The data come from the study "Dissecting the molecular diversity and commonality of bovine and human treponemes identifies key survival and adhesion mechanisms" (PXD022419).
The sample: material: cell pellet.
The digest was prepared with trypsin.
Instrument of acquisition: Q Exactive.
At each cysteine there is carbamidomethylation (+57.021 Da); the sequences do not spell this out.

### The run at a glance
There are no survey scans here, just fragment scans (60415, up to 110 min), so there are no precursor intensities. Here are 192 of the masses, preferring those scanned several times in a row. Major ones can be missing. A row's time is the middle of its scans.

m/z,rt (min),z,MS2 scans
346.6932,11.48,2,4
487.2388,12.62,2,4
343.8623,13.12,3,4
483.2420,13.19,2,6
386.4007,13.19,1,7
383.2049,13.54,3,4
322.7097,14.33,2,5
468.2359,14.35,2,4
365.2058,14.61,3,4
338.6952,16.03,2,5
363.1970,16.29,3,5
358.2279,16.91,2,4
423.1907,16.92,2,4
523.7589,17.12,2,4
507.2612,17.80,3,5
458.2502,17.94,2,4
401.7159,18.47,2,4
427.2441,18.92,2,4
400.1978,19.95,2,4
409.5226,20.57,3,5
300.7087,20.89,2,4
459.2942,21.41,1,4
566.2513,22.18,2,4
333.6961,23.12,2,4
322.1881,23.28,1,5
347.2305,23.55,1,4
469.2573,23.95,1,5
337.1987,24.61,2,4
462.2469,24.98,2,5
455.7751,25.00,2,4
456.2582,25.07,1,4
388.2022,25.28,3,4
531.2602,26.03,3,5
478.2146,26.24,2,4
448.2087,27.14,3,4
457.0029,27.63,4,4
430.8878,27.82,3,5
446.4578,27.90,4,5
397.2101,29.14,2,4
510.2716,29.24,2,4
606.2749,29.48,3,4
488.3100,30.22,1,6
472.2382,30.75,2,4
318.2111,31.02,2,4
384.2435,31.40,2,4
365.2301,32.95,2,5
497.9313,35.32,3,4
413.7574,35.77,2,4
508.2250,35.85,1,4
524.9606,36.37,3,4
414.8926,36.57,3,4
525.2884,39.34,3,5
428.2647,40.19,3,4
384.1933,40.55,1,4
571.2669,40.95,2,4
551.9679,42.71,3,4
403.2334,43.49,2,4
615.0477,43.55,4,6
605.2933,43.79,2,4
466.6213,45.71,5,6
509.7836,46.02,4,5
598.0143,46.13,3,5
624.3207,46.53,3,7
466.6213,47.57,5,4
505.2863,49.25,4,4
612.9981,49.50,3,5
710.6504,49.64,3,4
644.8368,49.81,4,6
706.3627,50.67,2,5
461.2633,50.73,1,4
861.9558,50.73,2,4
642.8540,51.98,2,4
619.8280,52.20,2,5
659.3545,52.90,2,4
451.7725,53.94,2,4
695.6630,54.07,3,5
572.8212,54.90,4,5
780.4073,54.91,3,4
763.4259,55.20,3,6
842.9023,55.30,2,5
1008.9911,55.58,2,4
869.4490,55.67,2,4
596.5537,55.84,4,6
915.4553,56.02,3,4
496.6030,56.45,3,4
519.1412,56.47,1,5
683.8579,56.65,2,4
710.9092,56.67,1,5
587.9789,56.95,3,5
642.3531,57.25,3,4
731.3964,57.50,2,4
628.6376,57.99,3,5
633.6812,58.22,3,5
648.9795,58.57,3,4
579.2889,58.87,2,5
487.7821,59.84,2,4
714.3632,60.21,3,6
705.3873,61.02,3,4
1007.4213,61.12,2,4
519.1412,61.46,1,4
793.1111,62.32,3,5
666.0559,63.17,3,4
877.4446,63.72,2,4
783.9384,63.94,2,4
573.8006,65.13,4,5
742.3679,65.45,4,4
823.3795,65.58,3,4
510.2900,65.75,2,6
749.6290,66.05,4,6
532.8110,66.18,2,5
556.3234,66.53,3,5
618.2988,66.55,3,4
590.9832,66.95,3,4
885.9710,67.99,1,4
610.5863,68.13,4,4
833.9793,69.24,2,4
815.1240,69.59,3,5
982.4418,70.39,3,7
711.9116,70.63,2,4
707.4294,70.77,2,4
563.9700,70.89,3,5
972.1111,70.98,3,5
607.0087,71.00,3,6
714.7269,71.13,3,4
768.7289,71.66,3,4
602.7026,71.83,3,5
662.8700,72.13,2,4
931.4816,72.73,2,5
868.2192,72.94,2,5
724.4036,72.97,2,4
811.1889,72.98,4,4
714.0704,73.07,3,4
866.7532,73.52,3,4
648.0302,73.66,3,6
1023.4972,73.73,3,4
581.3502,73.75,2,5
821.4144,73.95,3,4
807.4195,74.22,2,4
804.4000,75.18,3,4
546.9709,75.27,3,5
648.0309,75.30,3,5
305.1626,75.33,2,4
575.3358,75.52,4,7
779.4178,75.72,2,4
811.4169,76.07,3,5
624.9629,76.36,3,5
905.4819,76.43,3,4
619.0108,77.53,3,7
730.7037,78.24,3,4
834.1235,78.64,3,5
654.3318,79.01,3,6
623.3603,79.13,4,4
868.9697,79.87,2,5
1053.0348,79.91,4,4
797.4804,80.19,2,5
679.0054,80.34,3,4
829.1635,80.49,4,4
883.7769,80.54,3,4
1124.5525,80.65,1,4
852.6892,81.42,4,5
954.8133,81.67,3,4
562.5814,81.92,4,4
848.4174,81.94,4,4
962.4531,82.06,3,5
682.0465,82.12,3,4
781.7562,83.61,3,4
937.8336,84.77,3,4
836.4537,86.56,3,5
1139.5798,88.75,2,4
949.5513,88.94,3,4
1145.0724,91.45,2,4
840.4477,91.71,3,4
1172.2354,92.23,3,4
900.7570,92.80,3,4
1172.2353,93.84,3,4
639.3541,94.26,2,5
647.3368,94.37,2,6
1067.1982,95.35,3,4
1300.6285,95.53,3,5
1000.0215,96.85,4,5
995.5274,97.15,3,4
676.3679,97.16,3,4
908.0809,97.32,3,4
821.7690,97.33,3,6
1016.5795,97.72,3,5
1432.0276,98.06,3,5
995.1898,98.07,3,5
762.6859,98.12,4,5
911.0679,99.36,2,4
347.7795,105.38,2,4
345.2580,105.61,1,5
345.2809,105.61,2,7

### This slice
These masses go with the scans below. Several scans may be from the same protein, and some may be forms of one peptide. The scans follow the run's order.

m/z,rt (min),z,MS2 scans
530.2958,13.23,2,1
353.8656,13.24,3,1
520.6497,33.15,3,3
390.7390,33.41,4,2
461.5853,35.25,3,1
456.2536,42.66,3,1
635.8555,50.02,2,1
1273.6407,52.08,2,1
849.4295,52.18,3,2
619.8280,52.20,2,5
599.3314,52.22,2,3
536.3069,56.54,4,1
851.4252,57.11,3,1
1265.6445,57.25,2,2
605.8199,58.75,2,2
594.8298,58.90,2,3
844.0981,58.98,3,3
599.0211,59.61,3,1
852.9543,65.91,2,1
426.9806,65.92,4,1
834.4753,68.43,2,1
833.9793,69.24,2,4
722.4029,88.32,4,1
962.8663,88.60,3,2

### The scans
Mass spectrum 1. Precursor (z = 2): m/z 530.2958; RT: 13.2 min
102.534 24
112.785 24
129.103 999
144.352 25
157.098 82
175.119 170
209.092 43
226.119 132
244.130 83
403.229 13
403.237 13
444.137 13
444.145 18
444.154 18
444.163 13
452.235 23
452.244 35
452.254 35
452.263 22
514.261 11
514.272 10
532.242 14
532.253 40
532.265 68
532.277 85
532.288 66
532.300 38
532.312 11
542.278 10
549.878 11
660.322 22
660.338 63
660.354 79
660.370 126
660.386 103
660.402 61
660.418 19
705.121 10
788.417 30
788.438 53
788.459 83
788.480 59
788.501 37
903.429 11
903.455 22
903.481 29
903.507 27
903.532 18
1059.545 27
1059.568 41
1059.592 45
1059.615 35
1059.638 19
Annotation:
* 175.119 = y1
* 403.229 = y3
* 532.277 = y4
* 660.370 = y5
* 788.459 = y6
* 903.481 = y7
* 452.244 = y7^2+
* 157.098 = b2
* 514.261 = y4-H2O
* 129.103 = a2
* 244.130 = a3
Leading candidate: GVDKKEVER (0.99)

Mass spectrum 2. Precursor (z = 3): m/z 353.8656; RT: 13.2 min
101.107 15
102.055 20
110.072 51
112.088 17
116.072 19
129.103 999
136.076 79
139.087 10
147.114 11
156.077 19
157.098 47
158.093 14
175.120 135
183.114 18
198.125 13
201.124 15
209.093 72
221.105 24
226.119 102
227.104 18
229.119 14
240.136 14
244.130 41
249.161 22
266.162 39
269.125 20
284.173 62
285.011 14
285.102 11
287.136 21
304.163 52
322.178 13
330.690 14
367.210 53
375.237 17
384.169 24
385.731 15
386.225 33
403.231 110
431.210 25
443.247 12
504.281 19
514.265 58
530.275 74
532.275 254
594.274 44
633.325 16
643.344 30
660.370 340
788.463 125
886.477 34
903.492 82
The same neutral mass as scan 1, in a different charge state and at about the same time. Shared peaks include that scan's b2, y1, y3, y4, y5, y6 and y7.
Annotation:
* 175.120 = y1
* 304.163 = y2
* 403.231 = y3
* 532.275 = y4
* 660.370 = y5
* 330.690 = y5^2+
* 788.463 = y6
* 903.492 = y7
* 157.098 = b2
* 158.093 = y1-NH3
* 287.136 = y2-NH3
* 514.265 = y4-H2O
* 643.344 = y5-NH3
* 322.178 = y5-NH3^2+
* 385.731 = y6-H2O^2+
* 386.225 = y6-NH3^2+
* 443.247 = y7-H2O^2+
* 139.087 = b2-H2O
* 129.103 = a2
* 244.130 = a3
* 201.124 = internal EV-CO
* 229.119 = internal EV
* 101.107 = immonium K
* 102.055 = immonium E
* 112.088 = immonium R-NH3
Leading candidate: GVDKKEVER (0.99)

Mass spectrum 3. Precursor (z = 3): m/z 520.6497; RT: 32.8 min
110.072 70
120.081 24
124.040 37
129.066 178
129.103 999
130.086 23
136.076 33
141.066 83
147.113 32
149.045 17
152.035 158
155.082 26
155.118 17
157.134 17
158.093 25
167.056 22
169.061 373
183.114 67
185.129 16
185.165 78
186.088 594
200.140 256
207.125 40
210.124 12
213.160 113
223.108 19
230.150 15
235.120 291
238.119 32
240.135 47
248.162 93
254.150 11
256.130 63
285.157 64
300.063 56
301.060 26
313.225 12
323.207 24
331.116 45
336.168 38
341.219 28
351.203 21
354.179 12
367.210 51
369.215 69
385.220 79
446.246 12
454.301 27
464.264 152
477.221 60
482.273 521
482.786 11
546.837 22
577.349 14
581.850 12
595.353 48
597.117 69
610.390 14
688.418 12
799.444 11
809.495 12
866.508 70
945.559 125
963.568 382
Annotation:
* 147.113 = y1
* 248.162 = y2
* 385.220 = y3
* 482.273 = y4
* 595.353 = y5
* 809.495 = y7
* 866.508 = y8
* 963.568 = y9
* 581.850 = y11^2+
* 186.088 = b2
* 285.157 = b3
* 129.103 = y1-H2O
* 130.086 = y1-NH3
* 230.150 = y2-H2O
* 367.210 = y3-H2O
* 464.264 = y4-H2O
* 577.349 = y5-H2O
* 945.559 = y9-H2O
* 169.061 = b2-NH3
* 158.093 = a2
* 155.082 = internal PG
* 157.134 = internal LA-CO
* 185.129 = internal LA
* 185.165 = internal VL-CO
* 200.140 = internal AK
* 207.125 = internal PH-CO
* 213.160 = internal VL
* 235.120 = internal PH
* 238.119 = internal PGT-H2O
* 256.130 = internal PGT
* 313.225 = internal LAK
* 336.168 = internal PHT
* 341.219 = internal QVL
* 369.215 = internal PGTI
* 110.072 = immonium H
Leading candidate: GQVLAKPGTILPHTK (0.99)

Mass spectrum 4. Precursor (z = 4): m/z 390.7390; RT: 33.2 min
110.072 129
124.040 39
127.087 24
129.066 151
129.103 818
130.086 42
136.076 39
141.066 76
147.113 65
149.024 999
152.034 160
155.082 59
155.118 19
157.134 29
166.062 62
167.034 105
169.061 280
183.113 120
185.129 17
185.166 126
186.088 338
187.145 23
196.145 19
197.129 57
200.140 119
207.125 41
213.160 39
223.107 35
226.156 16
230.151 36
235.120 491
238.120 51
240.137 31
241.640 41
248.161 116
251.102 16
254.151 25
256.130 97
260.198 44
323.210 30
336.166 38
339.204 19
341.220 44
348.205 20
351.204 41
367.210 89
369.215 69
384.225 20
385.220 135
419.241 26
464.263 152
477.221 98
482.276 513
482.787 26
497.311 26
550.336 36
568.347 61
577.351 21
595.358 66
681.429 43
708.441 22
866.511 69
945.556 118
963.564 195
The same neutral mass as scan 3, in a different charge state and at about the same time. Shared peaks include scan 3's b2, y1, y2, y3, y4, y5, y8 and y9.
Annotation:
* 147.113 = y1
* 248.161 = y2
* 385.220 = y3
* 482.276 = y4
* 241.640 = y4^2+
* 595.358 = y5
* 708.441 = y6
* 866.511 = y8
* 963.564 = y9
* 186.088 = b2
* 129.103 = y1-H2O
* 130.086 = y1-NH3
* 230.151 = y2-H2O
* 367.210 = y3-H2O
* 464.263 = y4-H2O
* 577.351 = y5-H2O
* 945.556 = y9-H2O
* 169.061 = b2-NH3
* 339.204 = b7-NH3^2+
* 238.120 = internal PGT-H2O
* 256.130 = internal PGT
* 336.166 = internal PHT
* 341.220 = internal QVL
* 348.205 = internal LPH
* 369.215 = internal PGTI
* 384.225 = internal KPGT
* 110.072 = immonium H
Leading candidate: GQVLAKPGTILPHTK (0.99)

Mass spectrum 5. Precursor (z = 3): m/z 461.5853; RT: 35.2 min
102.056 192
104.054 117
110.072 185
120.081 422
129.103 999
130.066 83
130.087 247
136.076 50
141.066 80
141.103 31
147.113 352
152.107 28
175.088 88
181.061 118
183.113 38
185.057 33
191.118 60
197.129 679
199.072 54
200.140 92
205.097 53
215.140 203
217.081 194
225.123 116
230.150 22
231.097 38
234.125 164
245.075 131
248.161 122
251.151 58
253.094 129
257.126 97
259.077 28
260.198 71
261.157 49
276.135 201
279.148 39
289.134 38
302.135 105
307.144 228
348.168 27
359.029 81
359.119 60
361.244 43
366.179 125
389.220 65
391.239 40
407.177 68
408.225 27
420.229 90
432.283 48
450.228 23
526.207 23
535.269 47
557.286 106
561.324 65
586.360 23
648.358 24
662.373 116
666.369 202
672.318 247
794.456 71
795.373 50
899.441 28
Annotation:
* 147.113 = y1
* 261.157 = y2
* 408.225 = y3
* 230.150 = b2
* 586.360 = b6
* 129.103 = y1-H2O
* 130.087 = y1-NH3
* 102.056 = immonium E
* 104.054 = immonium M
* 120.081 = immonium F
Leading candidate: KTVVTGIEM[+15.9949]FNK (0.90)
Further peaks fit a co-eluting peptide: ELDENIDHLCK (3+), giving y2 307.144, y3 420.229, y4 557.286, y5 672.318, y7 899.441

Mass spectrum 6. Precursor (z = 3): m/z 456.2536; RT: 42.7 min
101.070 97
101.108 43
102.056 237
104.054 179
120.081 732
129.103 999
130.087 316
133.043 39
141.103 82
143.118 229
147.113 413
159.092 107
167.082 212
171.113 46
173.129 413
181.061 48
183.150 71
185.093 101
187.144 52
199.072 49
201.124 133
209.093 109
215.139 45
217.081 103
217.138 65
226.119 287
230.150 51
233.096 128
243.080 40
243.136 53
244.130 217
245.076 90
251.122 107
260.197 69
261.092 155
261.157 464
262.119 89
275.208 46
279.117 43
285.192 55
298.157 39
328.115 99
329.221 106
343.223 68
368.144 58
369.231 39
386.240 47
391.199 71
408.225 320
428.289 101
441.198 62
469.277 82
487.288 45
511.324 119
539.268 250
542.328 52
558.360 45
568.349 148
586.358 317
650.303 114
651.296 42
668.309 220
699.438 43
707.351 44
Against scan 5, this peptide measures about 16.00 Da lighter. Recurring here: that scan's b2, b6, y1, y2 and y3.
Annotation:
* 147.113 = y1
* 261.157 = y2
* 408.225 = y3
* 539.268 = y4
* 668.309 = y5
* 391.199 = y6^2+
* 230.150 = b2
* 329.221 = b3
* 428.289 = b4
* 586.358 = b6
* 699.438 = b7
* 129.103 = y1-H2O
* 130.087 = y1-NH3
* 244.130 = y2-NH3
* 650.303 = y5-H2O
* 511.324 = b5-H2O
* 568.349 = b6-H2O
* 101.108 = a1
* 558.360 = a6
* 143.118 = internal GI-CO
* 171.113 = internal GI
* 173.129 = internal TV-CO
* 201.124 = internal TV
* 215.139 = internal IE-CO
* 233.096 = internal EM-CO
* 243.080 = internal EM-H2O
* 243.136 = internal IE
* 251.122 = internal MF-CO
* 261.092 = internal EM
* 262.119 = internal FN
* 279.117 = internal MF
* 102.056 = immonium E
* 104.054 = immonium M
* 120.081 = immonium F
Leading candidate: KTVVTGIEMFNK (0.99)

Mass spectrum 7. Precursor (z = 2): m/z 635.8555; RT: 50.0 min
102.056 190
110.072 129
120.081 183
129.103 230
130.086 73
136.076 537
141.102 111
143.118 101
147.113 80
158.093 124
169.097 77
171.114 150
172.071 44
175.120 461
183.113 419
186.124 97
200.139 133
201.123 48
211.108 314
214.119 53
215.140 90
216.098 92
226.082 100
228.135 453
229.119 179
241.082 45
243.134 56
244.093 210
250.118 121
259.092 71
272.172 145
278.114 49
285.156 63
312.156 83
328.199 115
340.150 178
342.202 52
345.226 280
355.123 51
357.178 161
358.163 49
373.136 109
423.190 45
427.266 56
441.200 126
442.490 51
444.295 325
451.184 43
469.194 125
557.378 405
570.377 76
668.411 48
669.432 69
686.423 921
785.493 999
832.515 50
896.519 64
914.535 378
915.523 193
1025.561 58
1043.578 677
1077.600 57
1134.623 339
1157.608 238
Annotation:
* 175.120 = y1
* 345.226 = y3
* 444.295 = y4
* 557.378 = y5
* 686.423 = y6
* 785.493 = y7
* 914.535 = y8
* 1043.578 = y9
* 228.135 = b2
* 357.178 = b3
* 158.093 = y1-NH3
* 328.199 = y3-NH3
* 427.266 = y4-NH3
* 668.411 = y6-H2O
* 896.519 = y8-H2O
* 1025.561 = y9-H2O
* 211.108 = b2-NH3
* 340.150 = b3-NH3
* 469.194 = b4-NH3
* 200.139 = a2
* 143.118 = internal GI-CO
* 171.114 = internal GI
* 201.123 = internal EV-CO
* 215.140 = internal EI-CO
* 216.098 = internal NE-CO
* 226.082 = internal NE-H2O
* 229.119 = internal EV
* 241.082 = internal EE-H2O
* 243.134 = internal EI
* 244.093 = internal NE
* 259.092 = internal EE
* 342.202 = internal VEI
* 355.123 = internal NEE-H2O
* 358.163 = internal EEV
* 373.136 = internal NEE
* 102.056 = immonium E
Leading candidate: LNEEVEIVGIR (0.99)

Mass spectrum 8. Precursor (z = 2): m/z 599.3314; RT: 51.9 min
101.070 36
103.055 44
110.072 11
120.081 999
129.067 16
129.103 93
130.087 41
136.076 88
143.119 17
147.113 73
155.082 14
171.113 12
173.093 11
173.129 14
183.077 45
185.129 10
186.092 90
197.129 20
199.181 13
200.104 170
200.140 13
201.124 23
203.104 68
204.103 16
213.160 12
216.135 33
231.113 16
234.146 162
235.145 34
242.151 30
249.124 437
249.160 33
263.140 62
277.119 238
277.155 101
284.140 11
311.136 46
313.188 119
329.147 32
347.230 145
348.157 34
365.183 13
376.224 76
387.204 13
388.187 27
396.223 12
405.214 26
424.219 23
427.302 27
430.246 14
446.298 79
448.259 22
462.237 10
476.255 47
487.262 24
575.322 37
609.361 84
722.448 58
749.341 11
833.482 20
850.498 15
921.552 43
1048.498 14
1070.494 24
Annotation:
* 147.113 = y1
* 234.146 = y2
* 347.230 = y3
* 446.298 = y4
* 609.361 = y5
* 722.448 = y6
* 850.498 = y7
* 277.119 = b2
* 348.157 = b3
* 129.103 = y1-H2O
* 130.087 = y1-NH3
* 216.135 = y2-H2O
* 833.482 = y7-NH3
* 249.124 = a2
* 173.129 = internal LS-CO
* 200.104 = internal AQ
* 201.124 = internal LS
* 213.160 = internal VL
* 235.145 = internal YV-CO
* 242.151 = internal QI
* 249.160 = internal IY-CO
* 263.140 = internal YV
* 277.155 = internal IY
* 311.136 = internal EAQ-H2O
* 313.188 = internal AQI
* 329.147 = internal EAQ
* 376.224 = internal IYV
* 405.214 = internal QIY
* 476.255 = internal AQIY
* 101.070 = immonium Q
* 120.081 = immonium F
* 136.076 = immonium Y
Leading candidate: FEAQIYVLSK (0.99)

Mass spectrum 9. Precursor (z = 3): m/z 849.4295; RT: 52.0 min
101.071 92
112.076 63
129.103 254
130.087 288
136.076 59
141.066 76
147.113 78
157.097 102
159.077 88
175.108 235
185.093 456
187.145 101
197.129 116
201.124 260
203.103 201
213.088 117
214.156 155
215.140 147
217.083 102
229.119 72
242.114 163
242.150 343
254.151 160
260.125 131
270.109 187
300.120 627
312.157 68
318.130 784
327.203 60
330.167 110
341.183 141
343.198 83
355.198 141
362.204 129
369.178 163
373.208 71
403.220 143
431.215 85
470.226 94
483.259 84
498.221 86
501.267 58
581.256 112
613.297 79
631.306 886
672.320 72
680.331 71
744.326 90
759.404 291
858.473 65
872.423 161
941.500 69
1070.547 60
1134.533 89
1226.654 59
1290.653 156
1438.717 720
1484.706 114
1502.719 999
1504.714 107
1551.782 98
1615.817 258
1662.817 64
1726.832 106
Annotation:
* 147.113 = y1
* 362.204 = y3
* 631.306 = y6
* 759.404 = y7
* 858.473 = y8
* 1502.719 = y14
* 1615.817 = y15
* 203.103 = b2
* 318.130 = b3
* 431.215 = b4
* 129.103 = y1-H2O
* 130.087 = y1-NH3
* 613.297 = y6-H2O
* 1070.547 = y10-CH4SO
* 1438.717 = y14-CH4SO
* 1484.706 = y14-H2O
* 1726.832 = y16-NH3
* 185.093 = b2-H2O
* 300.120 = b3-H2O
* 672.320 = b7-H2O
* 175.108 = a2
* 403.220 = a4
* 141.066 = internal TG-H2O
* 157.097 = internal GV
* 159.077 = internal TG
* 187.145 = internal IT-CO
* 197.129 = internal IT-H2O
* 201.124 = internal DI-CO
* 213.088 = internal PD
* 214.156 = internal IQ-CO
* 215.140 = internal IT
* 217.083 = internal TD
* 229.119 = internal DI
* 242.114 = internal TGT-H2O
* 242.150 = internal IQ
* 260.125 = internal TGT
* 270.109 = internal PDG
* 312.157 = internal TDI-H2O
* 330.167 = internal TDI
* 343.198 = internal TIQ
* 369.178 = internal PDGV
* 373.208 = internal ITGT
* 498.221 = internal PDGVE
* 101.071 = immonium Q
Leading candidate: TTDITGTIQLPDGVEM[+15.9949]VKPGDNTK (0.99)

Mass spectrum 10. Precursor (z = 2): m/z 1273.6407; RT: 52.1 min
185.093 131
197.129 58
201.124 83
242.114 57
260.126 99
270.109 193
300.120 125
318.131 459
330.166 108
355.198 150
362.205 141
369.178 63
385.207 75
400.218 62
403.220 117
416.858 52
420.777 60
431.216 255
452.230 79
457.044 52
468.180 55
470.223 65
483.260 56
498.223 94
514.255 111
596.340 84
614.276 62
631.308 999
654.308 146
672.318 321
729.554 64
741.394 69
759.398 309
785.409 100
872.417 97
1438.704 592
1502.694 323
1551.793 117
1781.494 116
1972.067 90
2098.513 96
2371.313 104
The same neutral mass as scan 9, at another charge and at about the same time. The peaks in common include scan 9's b3, b4, y3, y6 and y7.
Annotation:
* 362.205 = y3
* 631.308 = y6
* 759.398 = y7
* 318.131 = b3
* 431.216 = b4
* 614.276 = y6-NH3
* 741.394 = y7-H2O
* 185.093 = b2-H2O
* 300.120 = b3-H2O
* 514.255 = b5-H2O
* 672.318 = b7-H2O
* 785.409 = b8-H2O
* 403.220 = a4
* 242.114 = internal TGT-H2O
* 260.126 = internal TGT
* 270.109 = internal PDG
* 330.166 = internal TDI
* 369.178 = internal PDGV
* 400.218 = internal GTIQ
* 498.223 = internal PDGVE
Leading candidate: TTDITGTIQLPDGVEM[+15.9949]VKPGDNTK (0.90)

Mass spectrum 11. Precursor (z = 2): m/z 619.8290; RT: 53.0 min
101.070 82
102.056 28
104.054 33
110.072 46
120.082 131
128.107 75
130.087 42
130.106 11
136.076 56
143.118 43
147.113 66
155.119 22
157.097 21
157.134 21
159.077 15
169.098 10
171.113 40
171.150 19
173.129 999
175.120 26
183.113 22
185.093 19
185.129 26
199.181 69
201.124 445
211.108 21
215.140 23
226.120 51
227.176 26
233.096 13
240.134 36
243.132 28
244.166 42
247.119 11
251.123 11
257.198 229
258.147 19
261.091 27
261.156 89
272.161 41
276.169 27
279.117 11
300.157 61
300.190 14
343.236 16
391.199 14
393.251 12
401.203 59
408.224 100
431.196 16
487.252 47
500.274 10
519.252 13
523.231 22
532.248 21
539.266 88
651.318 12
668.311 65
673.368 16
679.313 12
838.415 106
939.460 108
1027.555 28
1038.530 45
Relative to scan 6, this peptide measures about 128.10 Da lighter. The peaks in common include that scan's y1, y2, y3, y4, y5 and y6^2+. Shifted by that mass: scan 6's b3 to 201.124 (b2 here), b4 to 300.190 (b3 here).
Annotation:
* 147.113 = y1
* 261.156 = y2
* 408.224 = y3
* 539.266 = y4
* 668.311 = y5
* 391.199 = y6^2+
* 838.415 = y7
* 939.460 = y8
* 1038.530 = y9
* 201.124 = b2
* 300.190 = b3
* 130.087 = y1-NH3
* 183.113 = b2-H2O
* 173.129 = a2
* 143.118 = internal GI-CO
* 159.077 = internal TG
* 171.113 = internal GI
* 215.140 = internal IE-CO
* 233.096 = internal EM-CO
* 240.134 = internal VTG-H2O
* 243.132 = internal IE
* 251.123 = internal MF-CO
* 258.147 = internal VTG
* 261.091 = internal EM
* 272.161 = internal TGI
* 279.117 = internal MF
* 300.157 = internal GIE
* 401.203 = internal TGIE
* 431.196 = internal GIEM
* 102.056 = immonium E
* 104.054 = immonium M
* 120.082 = immonium F
Leading candidate: TVVTGIEMFNK (0.99)

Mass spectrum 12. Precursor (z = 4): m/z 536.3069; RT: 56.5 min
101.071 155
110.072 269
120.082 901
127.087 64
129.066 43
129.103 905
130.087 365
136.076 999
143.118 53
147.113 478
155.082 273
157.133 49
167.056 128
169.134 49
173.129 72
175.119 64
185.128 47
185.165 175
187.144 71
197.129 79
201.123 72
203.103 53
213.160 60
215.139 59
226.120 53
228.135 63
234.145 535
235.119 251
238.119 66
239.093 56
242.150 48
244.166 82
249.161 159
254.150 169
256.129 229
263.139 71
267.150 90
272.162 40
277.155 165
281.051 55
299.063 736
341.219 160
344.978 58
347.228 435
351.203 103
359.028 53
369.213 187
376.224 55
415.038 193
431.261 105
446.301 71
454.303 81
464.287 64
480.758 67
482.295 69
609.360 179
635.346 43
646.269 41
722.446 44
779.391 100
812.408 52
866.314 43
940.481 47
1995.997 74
Against scan 8, the neutral mass is about 944.55 Da heavier. Shared peaks include scan 8's y1, y2, y3, y4, y5 and y6.
Annotation:
* 147.113 = y1
* 234.145 = y2
* 347.228 = y3
* 446.301 = y4
* 609.360 = y5
* 722.446 = y6
* 155.082 = b2
* 256.129 = b3
* 369.213 = b4
* 482.295 = b5
* 129.103 = y1-H2O
* 130.087 = y1-NH3
* 215.139 = y4-NH3^2+
* 238.119 = b3-H2O
* 351.203 = b4-H2O
* 464.287 = b5-H2O
* 127.087 = a2
* 228.135 = a3
* 341.219 = a4
* 454.303 = a5
* 173.129 = internal LS-CO
* 185.165 = internal VL-CO
* 201.123 = internal LS
* 213.160 = internal VL
* 235.119 = internal PH
* 242.150 = internal QI
* 249.161 = internal IY-CO
* 254.150 = internal GTI-H2O
* 263.139 = internal YV
* 272.162 = internal GTI
* 277.155 = internal IY
* 376.224 = internal IYV
* 101.071 = immonium Q
* 110.072 = immonium H
* 120.082 = immonium F
* 136.076 = immonium Y
Leading candidate: PGTILPHTKFEAQIYVLSK (0.99)

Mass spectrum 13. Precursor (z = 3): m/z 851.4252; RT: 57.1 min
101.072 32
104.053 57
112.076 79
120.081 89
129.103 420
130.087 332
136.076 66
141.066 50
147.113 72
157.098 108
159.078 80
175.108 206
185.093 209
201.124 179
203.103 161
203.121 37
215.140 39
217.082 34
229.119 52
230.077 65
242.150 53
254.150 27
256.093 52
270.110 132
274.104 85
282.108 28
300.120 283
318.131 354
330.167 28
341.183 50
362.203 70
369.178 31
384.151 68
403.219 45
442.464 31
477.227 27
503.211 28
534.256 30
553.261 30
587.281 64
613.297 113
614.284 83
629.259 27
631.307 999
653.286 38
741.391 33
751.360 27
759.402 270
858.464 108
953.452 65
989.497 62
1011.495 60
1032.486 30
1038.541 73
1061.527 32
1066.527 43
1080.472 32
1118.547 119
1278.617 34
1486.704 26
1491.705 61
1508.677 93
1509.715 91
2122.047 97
Annotation: none made
Leading candidate: unassigned

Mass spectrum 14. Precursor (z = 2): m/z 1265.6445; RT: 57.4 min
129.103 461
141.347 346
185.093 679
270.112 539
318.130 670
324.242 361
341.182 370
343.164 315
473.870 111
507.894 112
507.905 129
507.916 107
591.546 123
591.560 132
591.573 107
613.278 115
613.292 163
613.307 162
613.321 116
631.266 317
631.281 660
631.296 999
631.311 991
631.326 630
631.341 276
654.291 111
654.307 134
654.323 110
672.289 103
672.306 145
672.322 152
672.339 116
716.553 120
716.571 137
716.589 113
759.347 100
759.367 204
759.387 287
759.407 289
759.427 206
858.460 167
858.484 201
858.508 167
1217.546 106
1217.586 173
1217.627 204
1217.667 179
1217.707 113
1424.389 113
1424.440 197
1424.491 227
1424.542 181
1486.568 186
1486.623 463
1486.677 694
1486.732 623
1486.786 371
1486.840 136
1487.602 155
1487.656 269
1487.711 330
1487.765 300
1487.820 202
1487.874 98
Relative to scan 9, the neutral mass is about 15.99 Da lighter. Recurring here: that scan's b3, y6, y7 and y8. Moved by the same mass: that scan's y14 to 1486.732.
Annotation:
* 631.311 = y6
* 759.407 = y7
* 858.460 = y8
* 1217.627 = y11
* 1486.732 = y14
* 318.130 = b3
* 129.103 = y1-H2O
* 613.292 = y6-H2O
* 185.093 = b2-H2O
* 672.322 = b7-H2O
* 270.112 = internal PDG
Leading candidate: TTDITGTIQLPDGVEMVKPGDNTK (0.90)

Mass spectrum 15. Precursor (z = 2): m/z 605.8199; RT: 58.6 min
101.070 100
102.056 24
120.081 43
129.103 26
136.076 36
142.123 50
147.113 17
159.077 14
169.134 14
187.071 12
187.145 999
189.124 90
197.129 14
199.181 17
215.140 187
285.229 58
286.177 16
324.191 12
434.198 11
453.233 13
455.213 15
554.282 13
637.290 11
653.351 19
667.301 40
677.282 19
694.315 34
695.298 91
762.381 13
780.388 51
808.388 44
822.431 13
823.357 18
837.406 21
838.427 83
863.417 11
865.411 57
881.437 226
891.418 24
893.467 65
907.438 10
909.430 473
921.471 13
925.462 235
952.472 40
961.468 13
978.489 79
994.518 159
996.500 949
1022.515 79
Annotation:
* 189.124 = y2
* 453.233 = y4
* 554.282 = y5
* 653.351 = y6
* 838.427 = y8
* 925.462 = y9
* 996.500 = y10
* 215.140 = b2
* 286.177 = b3
* 909.430 = b9
* 1022.515 = b10
* 978.489 = y10-H2O
* 197.129 = b2-H2O
* 891.418 = b9-H2O
* 187.145 = a2
* 881.437 = a9
* 994.518 = a10
* 159.077 = internal AS
* 101.070 = immonium Q
Leading candidate: TIASGQVTEILG + a sodium ion in place of a proton (+21.982 Da) (site open) (0.90)

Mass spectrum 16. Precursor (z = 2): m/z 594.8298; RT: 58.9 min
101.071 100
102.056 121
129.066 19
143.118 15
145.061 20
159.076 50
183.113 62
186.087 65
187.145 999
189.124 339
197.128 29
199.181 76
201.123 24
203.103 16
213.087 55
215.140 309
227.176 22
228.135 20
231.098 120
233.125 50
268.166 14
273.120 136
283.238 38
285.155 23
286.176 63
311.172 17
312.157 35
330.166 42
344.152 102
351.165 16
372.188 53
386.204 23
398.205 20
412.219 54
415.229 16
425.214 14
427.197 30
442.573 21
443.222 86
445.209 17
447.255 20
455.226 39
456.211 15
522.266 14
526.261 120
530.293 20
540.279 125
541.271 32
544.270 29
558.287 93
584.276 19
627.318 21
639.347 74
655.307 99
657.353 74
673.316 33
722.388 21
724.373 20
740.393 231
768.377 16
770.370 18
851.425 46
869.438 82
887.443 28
Compared with scan 15, this peptide measures about 21.98 Da lighter. Recurring here: scan 15's b2, b3 and y2. Moved by the same mass: that scan's b9 to 887.443.
Annotation:
* 189.124 = y2
* 215.140 = b2
* 286.176 = b3
* 558.287 = b6
* 657.353 = b7
* 887.443 = b9
* 197.128 = b2-H2O
* 268.166 = b3-H2O
* 412.219 = b5-H2O
* 540.279 = b6-H2O
* 541.271 = b6-NH3
* 639.347 = b7-H2O
* 740.393 = b8-H2O
* 869.438 = b9-H2O
* 187.145 = a2
* 530.293 = a6
* 145.061 = internal SG
* 159.076 = internal AS
* 183.113 = internal VT-H2O
* 186.087 = internal GQ
* 199.181 = internal IL-CO
* 201.123 = internal VT
* 203.103 = internal TE-CO
* 213.087 = internal TE-H2O
* 227.176 = internal IL
* 228.135 = internal QV
* 231.098 = internal TE
* 273.120 = internal SGQ
* 285.155 = internal GQV
* 312.157 = internal VTE-H2O
* 330.166 = internal VTE
* 372.188 = internal SGQV
* 386.204 = internal GQVT
* 101.071 = immonium Q
* 102.056 = immonium E
Leading candidate: TIASGQVTEILG (0.99)

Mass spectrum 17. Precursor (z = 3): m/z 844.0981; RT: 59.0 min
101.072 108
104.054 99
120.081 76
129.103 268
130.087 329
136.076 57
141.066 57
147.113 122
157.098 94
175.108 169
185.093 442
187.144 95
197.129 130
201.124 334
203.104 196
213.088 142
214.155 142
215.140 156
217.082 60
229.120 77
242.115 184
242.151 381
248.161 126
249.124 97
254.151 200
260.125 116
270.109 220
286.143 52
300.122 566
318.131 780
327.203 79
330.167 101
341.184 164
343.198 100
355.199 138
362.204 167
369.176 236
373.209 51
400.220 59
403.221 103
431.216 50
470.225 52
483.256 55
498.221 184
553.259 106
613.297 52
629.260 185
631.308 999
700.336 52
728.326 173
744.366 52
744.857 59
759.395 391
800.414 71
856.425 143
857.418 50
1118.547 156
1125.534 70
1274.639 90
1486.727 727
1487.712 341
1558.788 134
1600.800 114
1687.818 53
Same neutral mass as scan 14, at another charge, but 2 min later. The peaks in common include that scan's b3, y6, y7 and y14.
Annotation:
* 147.113 = y1
* 248.161 = y2
* 362.204 = y3
* 631.308 = y6
* 759.395 = y7
* 1118.547 = y10
* 1274.639 = y12
* 1486.727 = y14
* 800.414 = y15^2+
* 203.104 = b2
* 318.131 = b3
* 431.216 = b4
* 129.103 = y1-H2O
* 130.087 = y1-NH3
* 613.297 = y6-H2O
* 185.093 = b2-H2O
* 300.122 = b3-H2O
* 175.108 = a2
* 403.221 = a4
* 157.098 = internal GV
* 187.144 = internal IT-CO
* 197.129 = internal IT-H2O
* 201.124 = internal DI-CO
* 213.088 = internal PD
* 214.155 = internal IQ-CO
* 215.140 = internal IT
* 217.082 = internal TD
* 229.120 = internal DI
* 242.115 = internal TGT-H2O
* 242.151 = internal IQ
* 260.125 = internal TGT
* 270.109 = internal PDG
* 286.143 = internal GVE
* 330.167 = internal TDI
* 343.198 = internal TIQ
* 369.176 = internal PDGV
* 373.209 = internal ITGT
* 400.220 = internal GTIQ
* 498.221 = internal PDGVE
* 629.260 = internal PDGVEM
* 101.072 = immonium Q
* 104.054 = immonium M
Leading candidate: TTDITGTIQLPDGVEMVKPGDNTK (0.99)

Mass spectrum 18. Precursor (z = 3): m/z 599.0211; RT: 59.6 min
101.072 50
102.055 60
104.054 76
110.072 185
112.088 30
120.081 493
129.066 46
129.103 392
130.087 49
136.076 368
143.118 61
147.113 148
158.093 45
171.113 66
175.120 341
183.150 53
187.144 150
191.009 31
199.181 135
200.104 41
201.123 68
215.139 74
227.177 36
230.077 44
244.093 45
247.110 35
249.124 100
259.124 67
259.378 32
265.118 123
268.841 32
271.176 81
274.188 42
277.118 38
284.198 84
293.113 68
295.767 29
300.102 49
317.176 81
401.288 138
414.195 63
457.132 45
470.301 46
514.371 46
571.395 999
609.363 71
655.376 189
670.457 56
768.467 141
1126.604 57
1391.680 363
Annotation:
* 175.120 = y1
* 401.288 = y3
* 514.371 = y4
* 571.395 = y5
* 670.457 = y6
* 470.301 = b4
* 655.376 = b6
* 768.467 = b7
* 158.093 = y1-NH3
* 271.176 = y2-NH3
* 244.093 = internal AGD
* 284.198 = internal GLL
* 101.072 = immonium Q
* 112.088 = immonium R-NH3
Leading candidate: KLLDQGIAGDNVGLLLR (0.99)

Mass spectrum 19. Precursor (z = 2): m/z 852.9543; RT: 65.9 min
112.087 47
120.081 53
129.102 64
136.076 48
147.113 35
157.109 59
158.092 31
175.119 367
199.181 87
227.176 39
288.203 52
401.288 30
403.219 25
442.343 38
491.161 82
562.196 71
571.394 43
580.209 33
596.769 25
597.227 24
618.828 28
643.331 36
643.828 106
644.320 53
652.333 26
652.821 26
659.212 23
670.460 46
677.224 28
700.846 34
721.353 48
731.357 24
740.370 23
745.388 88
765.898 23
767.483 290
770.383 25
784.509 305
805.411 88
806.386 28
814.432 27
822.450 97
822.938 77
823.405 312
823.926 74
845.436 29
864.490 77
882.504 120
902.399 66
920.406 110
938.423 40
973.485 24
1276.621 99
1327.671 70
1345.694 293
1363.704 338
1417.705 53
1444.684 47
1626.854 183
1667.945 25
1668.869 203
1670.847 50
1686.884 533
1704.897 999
Against scan 18, this peptide measures about 90.15 Da lighter. Shared peaks include that scan's y1, y3, y5 and y6.
Annotation:
* 175.119 = y1
* 288.203 = y2
* 401.288 = y3
* 571.394 = y5
* 670.460 = y6
* 784.509 = y7
* 1363.704 = y13
* 227.176 = b2
* 1417.705 = b14
* 157.109 = y1-H2O
* 158.092 = y1-NH3
* 767.483 = y7-NH3
* 1345.694 = y13-H2O
* 731.357 = y14-NH3^2+
* 199.181 = a2
* 1704.897 = prec
* 112.087 = immonium R-NH3
Leading candidate: LLDQGIAGDNVGLLLR plus a calcium ion in place of two protons (+37.947 Da), site not determined (0.90)

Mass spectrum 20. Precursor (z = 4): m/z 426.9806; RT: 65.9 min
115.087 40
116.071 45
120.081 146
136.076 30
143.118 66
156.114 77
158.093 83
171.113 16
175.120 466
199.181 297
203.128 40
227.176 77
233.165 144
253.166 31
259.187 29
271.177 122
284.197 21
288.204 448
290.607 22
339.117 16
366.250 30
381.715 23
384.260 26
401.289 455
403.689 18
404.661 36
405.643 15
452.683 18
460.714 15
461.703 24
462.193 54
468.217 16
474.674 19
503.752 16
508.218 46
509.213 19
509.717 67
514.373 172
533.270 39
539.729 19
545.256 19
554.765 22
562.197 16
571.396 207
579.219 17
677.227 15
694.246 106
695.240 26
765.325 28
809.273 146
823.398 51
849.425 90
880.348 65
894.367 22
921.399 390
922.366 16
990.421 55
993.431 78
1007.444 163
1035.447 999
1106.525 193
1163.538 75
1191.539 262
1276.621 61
The same neutral mass as scan 19, at another charge and at about the same time. Recurring here: that scan's b2, y1, y2, y3 and y5.
Annotation:
* 175.120 = y1
* 288.204 = y2
* 401.289 = y3
* 514.373 = y4
* 571.396 = y5
* 533.270 = y10^2+
* 227.176 = b2
* 921.399 = b9
* 1035.447 = b10
* 1191.539 = b12
* 158.093 = y1-NH3
* 271.177 = y2-NH3
* 384.260 = y3-NH3
* 199.181 = a2
* 1007.444 = a10
* 1163.538 = a12
* 143.118 = internal GI-CO
* 171.113 = internal GI
* 284.197 = internal GLL
Leading candidate: LLDQGIAGDNVGLLLR + a calcium ion in place of two protons (+37.947 Da) (site open) (0.90)

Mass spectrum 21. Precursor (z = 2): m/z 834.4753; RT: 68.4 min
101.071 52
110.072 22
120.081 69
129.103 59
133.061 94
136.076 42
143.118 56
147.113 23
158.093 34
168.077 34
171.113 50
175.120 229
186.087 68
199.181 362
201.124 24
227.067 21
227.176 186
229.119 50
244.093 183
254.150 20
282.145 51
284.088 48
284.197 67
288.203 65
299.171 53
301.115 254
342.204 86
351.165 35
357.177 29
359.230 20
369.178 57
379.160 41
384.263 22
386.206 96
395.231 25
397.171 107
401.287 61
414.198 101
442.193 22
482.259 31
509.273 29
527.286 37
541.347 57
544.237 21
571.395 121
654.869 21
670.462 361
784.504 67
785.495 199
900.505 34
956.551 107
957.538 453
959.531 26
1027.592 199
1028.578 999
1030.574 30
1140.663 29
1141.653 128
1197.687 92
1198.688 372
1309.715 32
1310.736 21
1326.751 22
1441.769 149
Relative to scan 20, this peptide measures about 36.96 Da lighter. Recurring here: scan 20's b2, y1, y2, y3 and y5.
Annotation:
* 175.120 = y1
* 288.203 = y2
* 401.287 = y3
* 571.395 = y5
* 670.462 = y6
* 785.495 = y7
* 900.505 = y8
* 957.538 = y9
* 1028.578 = y10
* 1141.653 = y11
* 1198.688 = y12
* 1326.751 = y13
* 1441.769 = y14
* 227.176 = b2
* 342.204 = b3
* 527.286 = b5
* 158.093 = y1-NH3
* 384.263 = y3-NH3
* 1309.715 = y13-NH3
* 654.869 = y13-H2O^2+
* 509.273 = b5-H2O
* 199.181 = a2
* 143.118 = internal GI-CO
* 171.113 = internal GI
* 186.087 = internal QG
* 201.124 = internal LD-CO
* 229.119 = internal LD
* 244.093 = internal DQ
* 284.197 = internal GLL
* 299.171 = internal QGI
* 301.115 = internal DQG
* 357.177 = internal LDQ
* 414.198 = internal LDQG
* 101.071 = immonium Q
Leading candidate: LLDQGIAGDN[+0.9840]VGLLLR (0.99)

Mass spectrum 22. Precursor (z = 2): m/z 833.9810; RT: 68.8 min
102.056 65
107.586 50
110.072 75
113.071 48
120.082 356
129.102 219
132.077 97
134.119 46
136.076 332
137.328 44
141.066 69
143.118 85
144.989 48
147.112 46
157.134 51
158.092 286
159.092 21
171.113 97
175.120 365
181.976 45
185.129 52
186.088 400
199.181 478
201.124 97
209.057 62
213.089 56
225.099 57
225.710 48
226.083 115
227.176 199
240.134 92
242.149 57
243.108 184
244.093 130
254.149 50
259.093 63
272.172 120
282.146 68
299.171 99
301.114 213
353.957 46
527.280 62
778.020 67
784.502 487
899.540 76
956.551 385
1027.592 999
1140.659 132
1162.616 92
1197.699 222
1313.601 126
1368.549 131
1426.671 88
Against scan 21, the neutral mass is about 0.99 Da lighter. Shared peaks include scan 21's b2, b5 and y1. Shifted by that mass: scan 21's y7 to 784.502, y9 to 956.551, y10 to 1027.592, y11 to 1140.659, y12 to 1197.699.
Annotation:
* 175.120 = y1
* 784.502 = y7
* 899.540 = y8
* 956.551 = y9
* 1027.592 = y10
* 1140.659 = y11
* 1197.699 = y12
* 227.176 = b2
* 527.280 = b5
* 158.092 = y1-NH3
* 199.181 = a2
* 143.118 = internal GI-CO
* 157.134 = internal IA-CO
* 171.113 = internal GI
* 185.129 = internal IA
* 186.088 = internal QG
* 242.149 = internal GIA
* 244.093 = internal DQ
* 299.171 = internal QGI
* 301.114 = internal DQG
Leading candidate: LLDQGIAGDNVGLLLR (0.99)

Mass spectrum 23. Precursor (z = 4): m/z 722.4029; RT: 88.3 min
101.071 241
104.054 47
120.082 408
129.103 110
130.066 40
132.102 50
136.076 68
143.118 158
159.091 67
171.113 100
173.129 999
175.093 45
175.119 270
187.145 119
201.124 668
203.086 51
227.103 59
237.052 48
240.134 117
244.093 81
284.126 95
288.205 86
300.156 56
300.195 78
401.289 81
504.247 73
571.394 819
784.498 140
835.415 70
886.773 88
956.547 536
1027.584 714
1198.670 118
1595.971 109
Compared with scan 18, this peptide measures about 1091.54 Da heavier. Shared peaks include scan 18's y1, y3 and y5.
Annotation:
* 175.119 = y1
* 288.205 = y2
* 401.289 = y3
* 571.394 = y5
* 784.498 = y7
* 956.547 = y9
* 1027.584 = y10
* 201.124 = b2
* 300.195 = b3
* 173.129 = a2
* 143.118 = internal GI-CO
* 171.113 = internal GI
* 244.093 = internal DQ
* 300.156 = internal GIE
* 101.071 = immonium Q
* 104.054 = immonium M
* 120.082 = immonium F
Leading candidate: TVVTGIEMFNKLLDQGIAGDNVGLLLR (0.90)

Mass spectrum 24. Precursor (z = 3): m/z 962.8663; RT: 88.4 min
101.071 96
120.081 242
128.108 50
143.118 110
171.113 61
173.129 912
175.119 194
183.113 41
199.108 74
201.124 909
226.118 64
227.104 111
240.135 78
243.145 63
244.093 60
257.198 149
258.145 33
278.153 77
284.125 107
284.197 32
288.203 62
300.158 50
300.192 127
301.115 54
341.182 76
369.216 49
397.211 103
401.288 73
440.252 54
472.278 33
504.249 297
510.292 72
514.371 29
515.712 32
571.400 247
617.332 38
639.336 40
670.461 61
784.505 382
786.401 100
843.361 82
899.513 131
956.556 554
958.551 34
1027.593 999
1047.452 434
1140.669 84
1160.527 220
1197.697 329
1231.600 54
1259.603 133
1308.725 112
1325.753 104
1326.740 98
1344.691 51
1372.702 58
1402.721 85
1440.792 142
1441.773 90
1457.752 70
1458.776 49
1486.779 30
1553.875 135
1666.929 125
Same neutral mass as scan 23, in a different charge state and at about the same time. The peaks in common include scan 23's b3, y1, y2, y3, y5, y7, y9 and y10.
Annotation:
* 175.119 = y1
* 288.203 = y2
* 401.288 = y3
* 514.371 = y4
* 571.400 = y5
* 670.461 = y6
* 784.505 = y7
* 956.556 = y9
* 1027.593 = y10
* 1140.669 = y11
* 1197.697 = y12
* 1325.753 = y13
* 1440.792 = y14
* 1553.875 = y15
* 201.124 = b2
* 300.192 = b3
* 1308.725 = y13-NH3
* 183.113 = b2-H2O
* 440.252 = b5-H2O
* 173.129 = a2
* 143.118 = internal GI-CO
* 171.113 = internal GI
* 240.135 = internal VTG-H2O
* 243.145 = internal NK
* 244.093 = internal DQ
* 258.145 = internal VTG
* 284.197 = internal GLL
* 300.158 = internal GIE
* 301.115 = internal DQG
* 101.071 = immonium Q
* 120.081 = immonium F
Leading candidate: TVVTGIEMFNKLLDQGIAGDNVGLLLR (0.99)
Further peaks fit a co-eluting peptide: RAENEENFGIVLIPEGLIEFIPEMK (3+), giving y2 278.153, y4 504.249, y5 617.332, b7 843.361, b9 1047.452, b10 1160.527, b11 1259.603, y12 1402.721

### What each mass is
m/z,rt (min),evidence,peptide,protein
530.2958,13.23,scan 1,GVDKKEVER,tufA
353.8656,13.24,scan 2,GVDKKEVER,tufA
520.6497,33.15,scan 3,GQVLAKPGTILPHTK,tufA
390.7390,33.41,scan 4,GQVLAKPGTILPHTK,tufA
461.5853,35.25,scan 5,KTVVTGIEM[+15.9949]FNK,tufA
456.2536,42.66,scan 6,KTVVTGIEMFNK,tufA
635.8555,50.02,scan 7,LNEEVEIVGIR,tufA
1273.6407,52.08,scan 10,TTDITGTIQLPDGVEM[+15.9949]VKPGDNTK,tufA
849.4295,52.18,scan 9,TTDITGTIQLPDGVEM[+15.9949]VKPGDNTK,tufA
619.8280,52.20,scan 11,TVVTGIEMFNK,tufA
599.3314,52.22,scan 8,FEAQIYVLSK,tufA
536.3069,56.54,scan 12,PGTILPHTKFEAQIYVLSK,tufA
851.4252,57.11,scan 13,unknown,-
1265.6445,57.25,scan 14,TTDITGTIQLPDGVEMVKPGDNTK,tufA
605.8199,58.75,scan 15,"TIASGQVTEILG and a sodium ion in place of a proton (+21.982 Da), position not fixed by the fragments",tufA
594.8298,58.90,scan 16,TIASGQVTEILG,tufA
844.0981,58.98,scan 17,TTDITGTIQLPDGVEMVKPGDNTK,tufA
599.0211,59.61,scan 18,KLLDQGIAGDNVGLLLR,tufA
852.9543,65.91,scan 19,LLDQGIAGDNVGLLLR with a calcium ion in place of two protons (+37.947 Da) (unlocalised),tufA
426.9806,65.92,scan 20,LLDQGIAGDNVGLLLR with a calcium ion in place of two protons (+37.947 Da) (unlocalised),tufA
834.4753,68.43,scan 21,LLDQGIAGDN[+0.9840]VGLLLR,tufA
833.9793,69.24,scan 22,LLDQGIAGDNVGLLLR,tufA
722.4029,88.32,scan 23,TVVTGIEMFNKLLDQGIAGDNVGLLLR,tufA
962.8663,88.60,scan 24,TVVTGIEMFNKLLDQGIAGDNVGLLLR,tufA

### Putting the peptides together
- Scans 1, 2, 3, 4, 5, 6, 7, 8, 9, 10, 11, 12, 14, 15, 16, 17, 18, 19, 20, 21, 22, 23 and 24: 12 peptides of Elongation factor Tu (tufA, A0A0B7GXP9, Treponema phagedenis). These scans cover residues 240-250, 254-315, 336-359 and 384-395 of its 395 residues.